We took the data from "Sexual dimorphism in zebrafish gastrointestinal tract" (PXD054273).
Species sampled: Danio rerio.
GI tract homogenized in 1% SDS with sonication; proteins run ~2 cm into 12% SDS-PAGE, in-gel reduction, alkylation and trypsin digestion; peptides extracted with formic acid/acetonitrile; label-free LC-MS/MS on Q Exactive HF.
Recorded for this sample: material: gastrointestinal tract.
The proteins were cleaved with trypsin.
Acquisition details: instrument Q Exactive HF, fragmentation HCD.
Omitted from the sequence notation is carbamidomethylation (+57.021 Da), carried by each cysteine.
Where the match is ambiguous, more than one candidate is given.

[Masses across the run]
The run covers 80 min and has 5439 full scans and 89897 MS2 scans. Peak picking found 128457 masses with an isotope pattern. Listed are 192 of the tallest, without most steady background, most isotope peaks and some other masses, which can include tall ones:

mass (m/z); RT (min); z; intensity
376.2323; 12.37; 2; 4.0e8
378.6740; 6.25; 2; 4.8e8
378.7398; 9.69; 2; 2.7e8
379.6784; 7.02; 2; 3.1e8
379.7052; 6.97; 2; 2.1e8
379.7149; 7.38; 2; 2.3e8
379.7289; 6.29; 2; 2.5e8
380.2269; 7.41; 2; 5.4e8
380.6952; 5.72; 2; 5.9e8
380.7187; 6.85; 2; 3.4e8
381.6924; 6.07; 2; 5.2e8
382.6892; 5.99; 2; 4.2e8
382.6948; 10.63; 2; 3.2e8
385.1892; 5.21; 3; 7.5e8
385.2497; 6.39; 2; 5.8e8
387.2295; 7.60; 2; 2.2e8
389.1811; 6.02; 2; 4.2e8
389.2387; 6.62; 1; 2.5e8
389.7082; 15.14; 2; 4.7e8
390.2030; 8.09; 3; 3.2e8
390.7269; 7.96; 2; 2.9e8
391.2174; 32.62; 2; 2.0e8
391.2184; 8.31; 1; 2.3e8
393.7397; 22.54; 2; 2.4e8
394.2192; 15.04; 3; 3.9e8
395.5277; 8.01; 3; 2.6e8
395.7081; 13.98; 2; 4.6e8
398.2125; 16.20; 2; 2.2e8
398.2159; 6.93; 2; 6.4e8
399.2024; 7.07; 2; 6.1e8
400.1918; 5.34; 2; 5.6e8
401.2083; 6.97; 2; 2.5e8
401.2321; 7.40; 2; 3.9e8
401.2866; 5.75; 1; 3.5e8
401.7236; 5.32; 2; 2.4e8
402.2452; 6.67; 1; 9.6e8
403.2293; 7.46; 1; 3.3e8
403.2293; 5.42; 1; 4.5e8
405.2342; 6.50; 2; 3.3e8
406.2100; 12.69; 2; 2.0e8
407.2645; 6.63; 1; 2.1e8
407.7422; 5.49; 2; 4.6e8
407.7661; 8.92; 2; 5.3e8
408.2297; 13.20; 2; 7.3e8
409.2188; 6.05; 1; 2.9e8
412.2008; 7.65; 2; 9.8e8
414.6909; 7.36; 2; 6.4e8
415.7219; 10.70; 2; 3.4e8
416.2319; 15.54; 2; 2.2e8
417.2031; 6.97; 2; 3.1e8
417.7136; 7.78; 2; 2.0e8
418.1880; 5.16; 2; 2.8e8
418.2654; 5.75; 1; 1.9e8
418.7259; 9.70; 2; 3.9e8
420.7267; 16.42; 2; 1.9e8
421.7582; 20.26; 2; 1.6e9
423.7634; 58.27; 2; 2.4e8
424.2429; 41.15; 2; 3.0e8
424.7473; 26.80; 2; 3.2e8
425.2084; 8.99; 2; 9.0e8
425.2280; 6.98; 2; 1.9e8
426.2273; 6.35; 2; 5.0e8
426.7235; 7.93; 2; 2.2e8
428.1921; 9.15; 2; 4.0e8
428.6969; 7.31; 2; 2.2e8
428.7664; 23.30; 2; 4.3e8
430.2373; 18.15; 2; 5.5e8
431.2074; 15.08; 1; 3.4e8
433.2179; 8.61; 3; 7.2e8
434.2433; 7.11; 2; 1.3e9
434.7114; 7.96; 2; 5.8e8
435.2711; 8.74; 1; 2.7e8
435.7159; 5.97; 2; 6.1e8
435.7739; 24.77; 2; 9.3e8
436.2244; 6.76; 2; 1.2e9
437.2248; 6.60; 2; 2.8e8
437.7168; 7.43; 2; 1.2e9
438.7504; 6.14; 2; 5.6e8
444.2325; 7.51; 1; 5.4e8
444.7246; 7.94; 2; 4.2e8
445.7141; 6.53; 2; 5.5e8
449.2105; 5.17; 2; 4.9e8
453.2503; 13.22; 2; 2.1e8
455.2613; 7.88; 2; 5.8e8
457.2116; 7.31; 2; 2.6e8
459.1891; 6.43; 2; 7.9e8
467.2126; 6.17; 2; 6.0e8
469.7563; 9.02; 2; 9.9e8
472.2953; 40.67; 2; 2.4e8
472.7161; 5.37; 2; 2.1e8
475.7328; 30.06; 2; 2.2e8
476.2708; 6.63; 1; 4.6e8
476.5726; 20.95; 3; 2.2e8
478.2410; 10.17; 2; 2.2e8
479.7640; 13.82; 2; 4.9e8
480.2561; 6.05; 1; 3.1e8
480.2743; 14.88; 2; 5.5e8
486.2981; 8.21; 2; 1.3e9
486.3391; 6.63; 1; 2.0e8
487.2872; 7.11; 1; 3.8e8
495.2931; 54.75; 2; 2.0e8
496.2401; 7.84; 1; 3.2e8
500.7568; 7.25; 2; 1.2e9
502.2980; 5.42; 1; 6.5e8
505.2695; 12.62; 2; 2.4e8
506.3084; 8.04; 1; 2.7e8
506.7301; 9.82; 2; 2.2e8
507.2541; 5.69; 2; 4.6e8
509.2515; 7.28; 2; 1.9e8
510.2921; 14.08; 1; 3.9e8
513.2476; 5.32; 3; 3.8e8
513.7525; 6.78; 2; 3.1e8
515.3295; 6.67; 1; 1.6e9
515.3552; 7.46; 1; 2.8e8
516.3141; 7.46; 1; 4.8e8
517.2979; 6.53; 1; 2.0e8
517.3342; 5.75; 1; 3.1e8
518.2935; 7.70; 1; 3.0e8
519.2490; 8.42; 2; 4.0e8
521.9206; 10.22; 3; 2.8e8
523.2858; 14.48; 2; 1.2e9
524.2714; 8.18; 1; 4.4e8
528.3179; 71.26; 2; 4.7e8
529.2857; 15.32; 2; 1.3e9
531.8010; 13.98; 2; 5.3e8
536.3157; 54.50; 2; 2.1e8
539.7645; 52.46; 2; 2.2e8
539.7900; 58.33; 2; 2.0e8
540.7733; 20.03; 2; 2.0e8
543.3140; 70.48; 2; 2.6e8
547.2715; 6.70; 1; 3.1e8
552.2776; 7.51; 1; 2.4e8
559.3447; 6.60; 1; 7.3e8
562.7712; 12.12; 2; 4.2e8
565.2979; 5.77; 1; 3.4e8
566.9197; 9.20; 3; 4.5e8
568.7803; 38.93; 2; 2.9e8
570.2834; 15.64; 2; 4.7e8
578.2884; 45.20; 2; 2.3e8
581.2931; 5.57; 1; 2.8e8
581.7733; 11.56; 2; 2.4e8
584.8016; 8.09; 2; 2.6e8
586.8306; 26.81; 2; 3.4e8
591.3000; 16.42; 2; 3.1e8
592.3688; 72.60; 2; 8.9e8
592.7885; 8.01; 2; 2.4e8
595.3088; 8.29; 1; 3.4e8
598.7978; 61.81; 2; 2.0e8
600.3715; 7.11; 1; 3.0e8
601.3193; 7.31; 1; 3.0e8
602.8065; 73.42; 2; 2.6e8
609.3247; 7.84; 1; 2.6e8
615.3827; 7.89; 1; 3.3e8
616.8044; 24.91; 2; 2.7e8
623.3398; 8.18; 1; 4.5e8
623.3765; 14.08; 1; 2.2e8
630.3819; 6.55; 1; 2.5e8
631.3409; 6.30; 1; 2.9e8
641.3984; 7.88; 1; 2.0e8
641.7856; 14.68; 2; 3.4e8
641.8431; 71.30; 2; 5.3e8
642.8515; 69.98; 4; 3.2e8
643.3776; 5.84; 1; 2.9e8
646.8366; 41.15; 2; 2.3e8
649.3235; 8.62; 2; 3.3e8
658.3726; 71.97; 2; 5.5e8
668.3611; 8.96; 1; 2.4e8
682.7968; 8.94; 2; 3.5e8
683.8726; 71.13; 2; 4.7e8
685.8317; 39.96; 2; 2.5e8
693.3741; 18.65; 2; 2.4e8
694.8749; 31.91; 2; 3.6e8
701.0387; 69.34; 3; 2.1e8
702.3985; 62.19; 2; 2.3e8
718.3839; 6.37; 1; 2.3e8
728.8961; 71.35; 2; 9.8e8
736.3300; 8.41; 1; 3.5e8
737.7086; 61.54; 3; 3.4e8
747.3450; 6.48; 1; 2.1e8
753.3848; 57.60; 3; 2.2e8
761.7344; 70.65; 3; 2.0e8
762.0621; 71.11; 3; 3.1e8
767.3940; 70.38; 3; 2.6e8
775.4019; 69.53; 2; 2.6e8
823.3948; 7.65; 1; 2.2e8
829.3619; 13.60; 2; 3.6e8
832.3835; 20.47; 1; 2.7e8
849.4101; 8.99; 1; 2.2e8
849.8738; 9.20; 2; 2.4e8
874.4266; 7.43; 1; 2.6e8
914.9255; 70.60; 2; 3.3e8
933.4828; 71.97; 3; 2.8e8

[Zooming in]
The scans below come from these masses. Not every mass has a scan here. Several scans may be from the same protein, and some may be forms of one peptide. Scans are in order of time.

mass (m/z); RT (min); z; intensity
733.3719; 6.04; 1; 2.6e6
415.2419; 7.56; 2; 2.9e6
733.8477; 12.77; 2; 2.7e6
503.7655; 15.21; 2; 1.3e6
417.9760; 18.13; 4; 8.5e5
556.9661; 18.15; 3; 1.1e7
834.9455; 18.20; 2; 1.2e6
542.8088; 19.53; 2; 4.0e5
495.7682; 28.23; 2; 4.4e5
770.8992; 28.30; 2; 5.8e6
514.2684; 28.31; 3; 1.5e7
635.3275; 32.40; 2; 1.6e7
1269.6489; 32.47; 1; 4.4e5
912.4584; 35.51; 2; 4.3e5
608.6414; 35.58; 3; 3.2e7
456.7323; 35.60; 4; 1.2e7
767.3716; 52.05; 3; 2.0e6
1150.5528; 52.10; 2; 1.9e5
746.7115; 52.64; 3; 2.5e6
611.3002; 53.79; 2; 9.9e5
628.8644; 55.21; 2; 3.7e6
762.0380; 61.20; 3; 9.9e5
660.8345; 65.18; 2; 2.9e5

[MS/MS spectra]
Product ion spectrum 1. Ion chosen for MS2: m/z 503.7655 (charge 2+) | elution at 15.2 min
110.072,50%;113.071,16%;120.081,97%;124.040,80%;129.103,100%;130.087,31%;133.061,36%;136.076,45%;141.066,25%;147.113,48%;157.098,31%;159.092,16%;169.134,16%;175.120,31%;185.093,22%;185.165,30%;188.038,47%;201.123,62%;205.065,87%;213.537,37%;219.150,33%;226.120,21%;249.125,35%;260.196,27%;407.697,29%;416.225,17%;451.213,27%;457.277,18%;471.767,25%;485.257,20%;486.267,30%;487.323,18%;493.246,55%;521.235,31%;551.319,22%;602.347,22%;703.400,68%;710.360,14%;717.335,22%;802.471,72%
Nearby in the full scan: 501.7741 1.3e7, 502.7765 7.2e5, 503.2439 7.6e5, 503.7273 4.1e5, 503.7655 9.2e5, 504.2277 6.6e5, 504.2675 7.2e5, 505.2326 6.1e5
Putative peptide: GM[Oxidation]VTDVQLK
Assignment confidence: 99%
Fragment ions:
147.113,y1
260.196,y2
487.323,y4
602.347,y5
703.400,y6
802.471,y7
205.065,b2
129.103,y1-H2O
130.087,y1-NH3
141.066,b2-CH4SO
471.767,parent-CH4SO++

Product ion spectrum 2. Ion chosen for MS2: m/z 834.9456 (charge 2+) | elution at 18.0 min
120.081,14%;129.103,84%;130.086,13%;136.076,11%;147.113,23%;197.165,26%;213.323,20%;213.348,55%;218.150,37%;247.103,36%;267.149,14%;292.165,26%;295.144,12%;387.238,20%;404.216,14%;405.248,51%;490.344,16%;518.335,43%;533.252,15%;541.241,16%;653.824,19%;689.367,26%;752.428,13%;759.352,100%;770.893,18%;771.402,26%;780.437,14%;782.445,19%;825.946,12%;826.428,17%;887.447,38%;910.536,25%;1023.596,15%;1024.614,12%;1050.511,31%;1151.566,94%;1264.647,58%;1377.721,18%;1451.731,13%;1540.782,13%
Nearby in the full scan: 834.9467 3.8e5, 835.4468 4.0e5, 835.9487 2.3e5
Putative peptide: KYIITYKPEEGEAK
Assignment confidence: 99%
Fragment ions:
147.113,y1
218.150,y2
404.216,y4
533.252,y5
759.352,y7
887.447,y8
1050.511,y9
1151.566,y10
1264.647,y11
1377.721,y12
689.367,y12++
1540.782,y13
770.893,y13++
292.165,b2
405.248,b3
518.335,b4
782.445,b6
910.536,b7
1451.731,b12
129.103,y1-H2O
130.086,y1-NH3
387.238,b3-H2O
825.946,parent-H2O++
826.428,parent-NH3++
136.076,immonium Y
771.402,y13++ M+1

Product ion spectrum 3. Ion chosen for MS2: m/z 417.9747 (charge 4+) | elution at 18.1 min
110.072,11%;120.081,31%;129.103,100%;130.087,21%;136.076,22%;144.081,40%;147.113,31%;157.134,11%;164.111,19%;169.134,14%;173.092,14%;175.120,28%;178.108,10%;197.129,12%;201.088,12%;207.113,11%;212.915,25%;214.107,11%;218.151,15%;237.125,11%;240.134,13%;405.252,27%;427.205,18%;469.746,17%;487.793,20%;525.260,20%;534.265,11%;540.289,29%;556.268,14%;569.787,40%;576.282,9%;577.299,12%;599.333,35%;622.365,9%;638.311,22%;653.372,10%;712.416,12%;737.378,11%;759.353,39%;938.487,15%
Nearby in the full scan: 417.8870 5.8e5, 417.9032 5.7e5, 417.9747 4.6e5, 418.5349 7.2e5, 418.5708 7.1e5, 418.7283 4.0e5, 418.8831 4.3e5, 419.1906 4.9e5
The same neutral mass as scan 2, at another charge and at about the same time. Recurring here: that scan's b3, y1, y2 and y7.
Putative peptide: KYIITYKPEEGEAK
Assignment confidence: 90%
Fragment ions:
147.113,y1
218.151,y2
759.353,y7
576.282,y10++
405.252,b3
129.103,y1-H2O
130.087,y1-NH3
136.076,immonium Y
Probably co-isolated: RTPPFILHDR [z=3] - y1 175.120, y3 427.205, y4 540.289, b5 599.333, y5 653.372, b6 712.416

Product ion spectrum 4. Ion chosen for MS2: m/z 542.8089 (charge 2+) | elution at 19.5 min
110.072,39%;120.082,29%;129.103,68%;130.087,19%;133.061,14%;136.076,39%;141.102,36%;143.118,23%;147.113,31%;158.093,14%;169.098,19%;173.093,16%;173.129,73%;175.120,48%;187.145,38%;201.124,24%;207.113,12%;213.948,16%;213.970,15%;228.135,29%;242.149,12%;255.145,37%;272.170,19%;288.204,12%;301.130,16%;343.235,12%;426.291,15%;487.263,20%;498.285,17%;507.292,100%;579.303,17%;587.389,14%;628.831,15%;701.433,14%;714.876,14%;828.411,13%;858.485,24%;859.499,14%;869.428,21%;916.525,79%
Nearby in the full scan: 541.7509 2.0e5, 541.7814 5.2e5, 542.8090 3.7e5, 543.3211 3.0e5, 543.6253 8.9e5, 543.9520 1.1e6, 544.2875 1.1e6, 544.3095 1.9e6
Putative peptide: APGGTNSIVLR
Assignment confidence: 99%
Fragment ions:
175.120,y1
288.204,y2
587.389,y5
701.433,y6
859.499,y8
916.525,y9
507.292,y10++
169.098,b2
158.093,y1-NH3
498.285,y10-H2O++
141.102,a2

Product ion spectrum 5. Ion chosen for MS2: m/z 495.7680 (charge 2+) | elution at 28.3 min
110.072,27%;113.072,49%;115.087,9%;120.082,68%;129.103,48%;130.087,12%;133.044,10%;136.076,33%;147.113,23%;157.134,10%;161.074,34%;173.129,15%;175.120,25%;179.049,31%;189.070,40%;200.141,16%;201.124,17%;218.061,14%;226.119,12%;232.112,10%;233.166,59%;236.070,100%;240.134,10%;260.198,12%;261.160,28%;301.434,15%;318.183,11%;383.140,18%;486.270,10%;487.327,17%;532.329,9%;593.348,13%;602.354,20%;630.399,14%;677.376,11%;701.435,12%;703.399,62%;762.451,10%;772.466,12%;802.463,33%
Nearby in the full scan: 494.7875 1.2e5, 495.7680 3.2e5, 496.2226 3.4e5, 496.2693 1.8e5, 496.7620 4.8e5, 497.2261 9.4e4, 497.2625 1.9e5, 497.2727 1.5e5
Compared with scan 1, the neutral mass is about 16.00 Da lighter. Recurring here: scan 1's y1, y2, y4, y5, y6 and y7. Moved by the same mass: that scan's b2 to 189.070.
Putative peptide: GMVTDVQLK
Assignment confidence: 99%
Fragment ions:
147.113,y1
260.198,y2
487.327,y4
602.354,y5
703.399,y6
802.463,y7
189.070,b2
129.103,y1-H2O
130.087,y1-NH3
161.074,a2

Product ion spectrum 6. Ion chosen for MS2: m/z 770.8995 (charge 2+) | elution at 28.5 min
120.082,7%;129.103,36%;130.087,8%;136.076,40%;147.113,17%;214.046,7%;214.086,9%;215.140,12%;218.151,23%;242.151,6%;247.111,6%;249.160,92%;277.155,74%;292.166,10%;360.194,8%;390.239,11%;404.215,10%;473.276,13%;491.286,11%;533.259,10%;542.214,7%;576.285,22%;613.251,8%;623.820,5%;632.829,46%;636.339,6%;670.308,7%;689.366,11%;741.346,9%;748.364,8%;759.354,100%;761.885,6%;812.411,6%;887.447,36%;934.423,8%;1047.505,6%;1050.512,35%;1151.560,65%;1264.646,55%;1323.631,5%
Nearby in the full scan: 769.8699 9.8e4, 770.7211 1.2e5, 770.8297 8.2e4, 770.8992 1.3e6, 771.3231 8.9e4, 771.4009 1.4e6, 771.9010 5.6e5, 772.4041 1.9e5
Against scan 3, the neutral mass is about 128.09 Da lighter. Recurring here: that scan's y1, y2, y7 and y10++.
Putative peptide: YIITYKPEEGEAK
Assignment confidence: 99%
Fragment ions:
147.113,y1
218.151,y2
404.215,y4
533.259,y5
759.354,y7
887.447,y8
1050.512,y9
1151.560,y10
576.285,y10++
1264.646,y11
632.829,y11++
689.366,y12++
277.155,b2
390.239,b3
491.286,b4
129.103,y1-H2O
130.087,y1-NH3
741.346,y7-H2O
623.820,y11-H2O++
473.276,b4-H2O
636.339,b5-H2O
249.160,a2
215.140,int. IT
292.166,int. YK
542.214,int. PEEGE
613.251,int. PEEGEA
136.076,immonium Y

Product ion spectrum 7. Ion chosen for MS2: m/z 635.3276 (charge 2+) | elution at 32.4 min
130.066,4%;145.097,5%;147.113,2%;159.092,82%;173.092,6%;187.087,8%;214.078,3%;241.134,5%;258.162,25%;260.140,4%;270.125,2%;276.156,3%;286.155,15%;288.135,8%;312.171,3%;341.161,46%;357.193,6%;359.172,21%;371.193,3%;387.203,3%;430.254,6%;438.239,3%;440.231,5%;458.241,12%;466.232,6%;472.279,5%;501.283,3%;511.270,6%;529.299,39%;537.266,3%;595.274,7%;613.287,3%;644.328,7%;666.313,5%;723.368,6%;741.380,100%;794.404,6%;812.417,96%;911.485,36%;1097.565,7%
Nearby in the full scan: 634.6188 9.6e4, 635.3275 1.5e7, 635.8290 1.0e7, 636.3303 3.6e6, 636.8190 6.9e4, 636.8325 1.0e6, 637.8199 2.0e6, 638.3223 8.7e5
Putative peptide: ATWVAPDGPVEK
Assignment confidence: 99%
Fragment ions:
147.113,y1
276.156,y2
472.279,y4
529.299,y5
644.328,y6
741.380,y7
371.193,y7++
812.417,y8
911.485,y9
1097.565,y10
173.092,b2
359.172,b3
458.241,b4
723.368,y7-H2O
794.404,y8-H2O
341.161,b3-H2O
440.231,b4-H2O
511.270,b5-H2O
145.097,a2
258.162,int. WV-CO
260.140,int. TW-CO
270.125,int. TW-H2O
286.155,int. WV
288.135,int. TW
357.193,int. WVA
387.203,int. TWV
466.232,int. PDGPV
595.274,int. PDGPVE
159.092,immonium W

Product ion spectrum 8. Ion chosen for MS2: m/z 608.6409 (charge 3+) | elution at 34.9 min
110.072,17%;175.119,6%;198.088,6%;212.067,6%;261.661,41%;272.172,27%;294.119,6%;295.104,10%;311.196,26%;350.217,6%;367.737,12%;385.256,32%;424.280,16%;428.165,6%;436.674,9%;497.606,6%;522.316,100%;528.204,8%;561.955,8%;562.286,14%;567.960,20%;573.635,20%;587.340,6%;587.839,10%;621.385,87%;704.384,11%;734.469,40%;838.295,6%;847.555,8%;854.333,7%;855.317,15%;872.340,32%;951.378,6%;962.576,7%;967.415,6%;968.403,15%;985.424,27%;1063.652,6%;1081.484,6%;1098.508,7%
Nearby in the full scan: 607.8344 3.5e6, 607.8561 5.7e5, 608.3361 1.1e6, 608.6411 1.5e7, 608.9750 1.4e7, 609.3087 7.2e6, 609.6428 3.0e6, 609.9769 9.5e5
Putative peptide: TSWVSDGEDILSFLVR
Assignment confidence: 90%
Fragment ions:
175.119,y1
621.385,y5
311.196,y5++
734.469,y6
367.737,y6++
847.555,y7
424.280,y7++
962.576,y8

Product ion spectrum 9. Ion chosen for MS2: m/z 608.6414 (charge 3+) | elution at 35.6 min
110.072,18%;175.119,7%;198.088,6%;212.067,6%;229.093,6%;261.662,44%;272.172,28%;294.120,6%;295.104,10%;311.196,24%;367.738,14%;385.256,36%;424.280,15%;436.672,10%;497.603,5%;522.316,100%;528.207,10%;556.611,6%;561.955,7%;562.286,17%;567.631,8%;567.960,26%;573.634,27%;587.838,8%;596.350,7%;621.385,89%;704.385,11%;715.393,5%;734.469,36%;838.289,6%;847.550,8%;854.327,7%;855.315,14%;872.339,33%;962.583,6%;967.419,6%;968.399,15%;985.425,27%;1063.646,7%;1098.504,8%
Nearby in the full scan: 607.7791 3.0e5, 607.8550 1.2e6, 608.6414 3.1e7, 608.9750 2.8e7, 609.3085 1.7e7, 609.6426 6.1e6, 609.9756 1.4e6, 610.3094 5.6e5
The same precursor as scan 8. The peaks in common include that scan's y1, y5, y5++, y6, y6++, y7, y7++ and y8.
Putative peptide: TSWVSDGEDILSFLVR
Assignment confidence: 90%
Fragment ions:
175.119,y1
621.385,y5
311.196,y5++
734.469,y6
367.738,y6++
847.550,y7
424.280,y7++
962.583,y8

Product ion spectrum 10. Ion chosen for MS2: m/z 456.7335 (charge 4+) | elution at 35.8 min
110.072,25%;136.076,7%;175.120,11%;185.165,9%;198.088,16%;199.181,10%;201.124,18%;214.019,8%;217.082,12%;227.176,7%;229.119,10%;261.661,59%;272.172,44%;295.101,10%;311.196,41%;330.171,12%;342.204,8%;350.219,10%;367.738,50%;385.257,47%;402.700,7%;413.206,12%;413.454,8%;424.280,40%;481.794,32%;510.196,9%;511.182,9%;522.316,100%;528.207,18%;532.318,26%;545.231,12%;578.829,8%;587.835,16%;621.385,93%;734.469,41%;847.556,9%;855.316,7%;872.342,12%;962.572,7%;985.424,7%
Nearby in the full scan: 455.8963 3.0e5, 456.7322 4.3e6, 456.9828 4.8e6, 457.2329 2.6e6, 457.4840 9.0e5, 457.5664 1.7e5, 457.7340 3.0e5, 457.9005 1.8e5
The same neutral mass as scan 9, at another charge and at about the same time. The peaks in common include scan 9's y1, y5, y5++, y6, y6++, y7, y7++ and y8.
Putative peptide: TSWVSDGEDILSFLVR
Assignment confidence: 90%
Fragment ions:
175.120,y1
621.385,y5
311.196,y5++
734.469,y6
367.738,y6++
847.556,y7
424.280,y7++
962.572,y8
481.794,y8++

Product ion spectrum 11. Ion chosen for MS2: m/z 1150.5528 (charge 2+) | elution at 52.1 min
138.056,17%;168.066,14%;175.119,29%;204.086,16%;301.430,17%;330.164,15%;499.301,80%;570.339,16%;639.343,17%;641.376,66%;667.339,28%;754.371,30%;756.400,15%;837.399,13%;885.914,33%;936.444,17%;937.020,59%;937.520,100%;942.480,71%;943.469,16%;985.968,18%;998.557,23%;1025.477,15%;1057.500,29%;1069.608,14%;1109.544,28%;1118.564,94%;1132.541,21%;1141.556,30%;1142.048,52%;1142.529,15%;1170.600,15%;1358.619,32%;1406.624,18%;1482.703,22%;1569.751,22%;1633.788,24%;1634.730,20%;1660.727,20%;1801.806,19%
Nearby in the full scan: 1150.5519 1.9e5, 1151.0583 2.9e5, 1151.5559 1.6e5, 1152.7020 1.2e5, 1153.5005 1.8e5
Putative peptide: ITDVTHSTM[Oxidation]QLDWDAAPGAVR
Assignment confidence: 99%
Fragment ions:
175.119,y1
499.301,y5
570.339,y6
641.376,y7
756.400,y8
942.480,y9
1057.500,y10
1170.600,y11
1633.788,y15
885.914,y16++
936.444,y17++
985.968,y18++
330.164,b3
667.339,b6
754.371,b7
1358.619,b12
1801.806,b16
837.399,b8-H2O
639.343,a6
1141.556,parent-H2O++
1142.048,parent-NH3++

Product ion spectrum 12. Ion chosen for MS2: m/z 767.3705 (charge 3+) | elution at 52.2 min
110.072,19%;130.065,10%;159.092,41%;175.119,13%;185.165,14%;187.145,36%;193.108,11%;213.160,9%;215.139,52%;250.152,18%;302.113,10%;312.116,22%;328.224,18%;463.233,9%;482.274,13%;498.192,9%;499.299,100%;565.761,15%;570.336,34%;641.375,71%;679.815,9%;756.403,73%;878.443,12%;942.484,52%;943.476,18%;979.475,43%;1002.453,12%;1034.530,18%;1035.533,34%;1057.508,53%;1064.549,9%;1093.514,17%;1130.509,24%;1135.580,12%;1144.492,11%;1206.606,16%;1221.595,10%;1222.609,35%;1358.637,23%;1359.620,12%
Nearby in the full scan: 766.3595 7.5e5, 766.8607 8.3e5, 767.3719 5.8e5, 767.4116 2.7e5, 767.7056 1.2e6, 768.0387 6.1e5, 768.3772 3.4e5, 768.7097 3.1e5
Same neutral mass as scan 11, in a different charge state and at about the same time. The peaks in common include scan 11's b12, y1, y5, y6, y7, y8, y9 and y10.
Putative peptide: ITDVTHSTM[Oxidation]QLDWDAAPGAVR
Assignment confidence: 99%
Fragment ions:
175.119,y1
499.299,y5
250.152,y5++
570.336,y6
641.375,y7
756.403,y8
942.484,y9
1057.508,y10
215.139,b2
1002.453,b9
1130.509,b10
565.761,b10++
1358.637,b12
679.815,b12++
482.274,y5-NH3
463.233,y9-NH3++
187.145,a2
302.113,int. DW
110.072,immonium H
159.092,immonium W

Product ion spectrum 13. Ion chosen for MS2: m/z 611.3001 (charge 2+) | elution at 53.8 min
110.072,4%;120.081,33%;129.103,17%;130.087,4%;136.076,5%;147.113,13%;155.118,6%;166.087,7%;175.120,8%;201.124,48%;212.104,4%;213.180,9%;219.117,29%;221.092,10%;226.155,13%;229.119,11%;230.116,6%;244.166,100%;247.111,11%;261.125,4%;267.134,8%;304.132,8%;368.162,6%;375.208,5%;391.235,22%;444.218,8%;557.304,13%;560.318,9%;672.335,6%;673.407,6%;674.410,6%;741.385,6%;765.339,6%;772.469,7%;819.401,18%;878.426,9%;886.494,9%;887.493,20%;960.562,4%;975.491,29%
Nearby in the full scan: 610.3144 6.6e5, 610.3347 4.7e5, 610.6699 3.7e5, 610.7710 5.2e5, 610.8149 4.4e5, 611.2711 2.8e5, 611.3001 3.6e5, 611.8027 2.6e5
Putative peptide: M[Oxidation]VGVFDIGPDR
Assignment confidence: 99%
Fragment ions:
175.120,y1
444.218,y4
557.304,y5
672.335,y6
819.401,y7
975.491,y9
247.111,b2
304.132,b3
219.117,a2
120.081,immonium F

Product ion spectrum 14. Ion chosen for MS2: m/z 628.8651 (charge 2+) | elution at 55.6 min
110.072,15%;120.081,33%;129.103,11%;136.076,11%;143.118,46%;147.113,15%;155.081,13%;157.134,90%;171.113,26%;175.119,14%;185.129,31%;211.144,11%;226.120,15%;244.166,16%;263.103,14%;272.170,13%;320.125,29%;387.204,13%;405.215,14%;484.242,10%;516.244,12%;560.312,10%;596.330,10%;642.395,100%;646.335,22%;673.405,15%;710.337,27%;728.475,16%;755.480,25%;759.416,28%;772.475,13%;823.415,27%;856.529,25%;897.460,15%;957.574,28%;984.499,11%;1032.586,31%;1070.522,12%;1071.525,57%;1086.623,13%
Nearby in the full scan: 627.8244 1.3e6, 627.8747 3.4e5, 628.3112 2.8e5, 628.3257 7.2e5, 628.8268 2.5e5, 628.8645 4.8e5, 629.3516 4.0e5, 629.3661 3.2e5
Putative peptide: GIETTLPLSAVR
Assignment confidence: 99%
Fragment ions:
175.119,y1
642.395,y6
755.480,y7
856.529,y8
957.574,y9
1086.623,y10
171.113,b2
484.242,b5-H2O
143.118,a2

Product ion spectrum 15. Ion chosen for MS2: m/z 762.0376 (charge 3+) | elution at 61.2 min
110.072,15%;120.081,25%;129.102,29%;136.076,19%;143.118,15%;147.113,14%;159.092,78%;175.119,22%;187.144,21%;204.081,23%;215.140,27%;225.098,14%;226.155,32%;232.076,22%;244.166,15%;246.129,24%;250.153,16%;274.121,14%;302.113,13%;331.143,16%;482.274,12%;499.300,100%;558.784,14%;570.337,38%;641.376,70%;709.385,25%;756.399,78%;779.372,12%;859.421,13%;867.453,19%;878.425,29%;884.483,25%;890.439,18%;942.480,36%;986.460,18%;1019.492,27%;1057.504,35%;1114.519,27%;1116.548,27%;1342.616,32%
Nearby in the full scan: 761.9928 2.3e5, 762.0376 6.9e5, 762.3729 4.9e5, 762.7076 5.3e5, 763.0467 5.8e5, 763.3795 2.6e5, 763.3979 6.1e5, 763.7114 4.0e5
Against scan 12, this peptide measures about 16.00 Da lighter. Recurring here: that scan's y1, y5, y5++, y6, y7, y8, y9 and y10. Moved by the same mass: scan 12's b9 to 986.460, b10 to 1114.519.
Putative peptide: ITDVTHSTMQLDWDAAPGAVR
Assignment confidence: 99%
Fragment ions:
175.119,y1
499.300,y5
250.153,y5++
570.337,y6
641.376,y7
756.399,y8
942.480,y9
1057.504,y10
215.140,b2
986.460,b9
1114.519,b10
482.274,y5-NH3
187.144,a2
225.098,int. HS
274.121,int. DW-CO
302.113,int. DW
110.072,immonium H
159.092,immonium W

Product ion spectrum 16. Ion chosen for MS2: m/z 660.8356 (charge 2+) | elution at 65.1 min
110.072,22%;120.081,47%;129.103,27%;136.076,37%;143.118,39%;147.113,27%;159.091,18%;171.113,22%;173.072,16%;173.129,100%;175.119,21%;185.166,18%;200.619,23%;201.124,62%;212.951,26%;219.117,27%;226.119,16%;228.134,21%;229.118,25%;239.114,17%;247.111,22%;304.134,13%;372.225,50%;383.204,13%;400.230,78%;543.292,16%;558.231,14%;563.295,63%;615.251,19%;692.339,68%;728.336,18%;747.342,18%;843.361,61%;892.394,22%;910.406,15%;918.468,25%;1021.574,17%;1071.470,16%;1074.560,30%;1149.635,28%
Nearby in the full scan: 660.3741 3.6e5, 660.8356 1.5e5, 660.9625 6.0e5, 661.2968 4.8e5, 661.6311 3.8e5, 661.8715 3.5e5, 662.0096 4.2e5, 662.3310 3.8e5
Relative to scan 13, this peptide measures about 99.07 Da heavier. Recurring here: scan 13's b2 and b3. Shifted by that mass: that scan's y4 to 543.292 (y5 here), y7 to 918.468 (y8 here), y9 to 1074.560 (y10 here).
Putative peptide: M[Oxidation]VGVFDIGPDRV
Assignment confidence: 50%
Fragment ions:
543.292,y5
918.468,y8
1074.560,y10
247.111,b2
304.134,b3
219.117,a2
120.081,immonium F

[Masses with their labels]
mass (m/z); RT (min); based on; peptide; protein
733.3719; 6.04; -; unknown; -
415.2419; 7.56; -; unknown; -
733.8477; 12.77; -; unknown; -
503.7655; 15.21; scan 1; GM[Oxidation]VTDVQLK; col12a1a
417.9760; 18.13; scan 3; KYIITYKPEEGEAK; col12a1a
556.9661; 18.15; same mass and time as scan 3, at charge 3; KYIITYKPEEGEAK; col12a1a
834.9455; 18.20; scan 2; KYIITYKPEEGEAK; col12a1a
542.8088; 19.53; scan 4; APGGTNSIVLR; col12a1a
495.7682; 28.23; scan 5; GMVTDVQLK; col12a1a
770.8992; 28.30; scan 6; YIITYKPEEGEAK; col12a1a
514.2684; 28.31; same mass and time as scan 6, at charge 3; YIITYKPEEGEAK; col12a1a
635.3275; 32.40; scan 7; ATWVAPDGPVEK; col12a1a
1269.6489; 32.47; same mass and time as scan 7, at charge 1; ATWVAPDGPVEK; col12a1a
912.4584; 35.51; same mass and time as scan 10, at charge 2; TSWVSDGEDILSFLVR; col12a1a
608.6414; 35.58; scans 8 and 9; TSWVSDGEDILSFLVR; col12a1a
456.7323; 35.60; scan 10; TSWVSDGEDILSFLVR; col12a1a
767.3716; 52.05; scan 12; ITDVTHSTM[Oxidation]QLDWDAAPGAVR; col12a1a
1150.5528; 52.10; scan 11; ITDVTHSTM[Oxidation]QLDWDAAPGAVR; col12a1a
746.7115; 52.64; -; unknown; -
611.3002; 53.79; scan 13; M[Oxidation]VGVFDIGPDR; col12a1a
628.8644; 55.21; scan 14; GIETTLPLSAVR; col12a1a
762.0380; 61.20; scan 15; ITDVTHSTMQLDWDAAPGAVR; col12a1a
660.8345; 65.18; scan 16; M[Oxidation]VGVFDIGPDRV (uncertain); col12a1a, if the peptide is right

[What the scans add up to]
- Scans 1, 2, 3, 4, 5, 6, 7, 8, 9, 10, 11, 12, 13, 14 and 15: 9 peptides of Collagen alpha-1(XII) chain (col12a1a, A0AB32TBL0). These scans cover residues 645-660, 1038-1048, 1222-1232, 1401-1412, 1467-1478, 1525-1533 and 1574-1608 of its 3113 residues. Scan 16 may belong here too.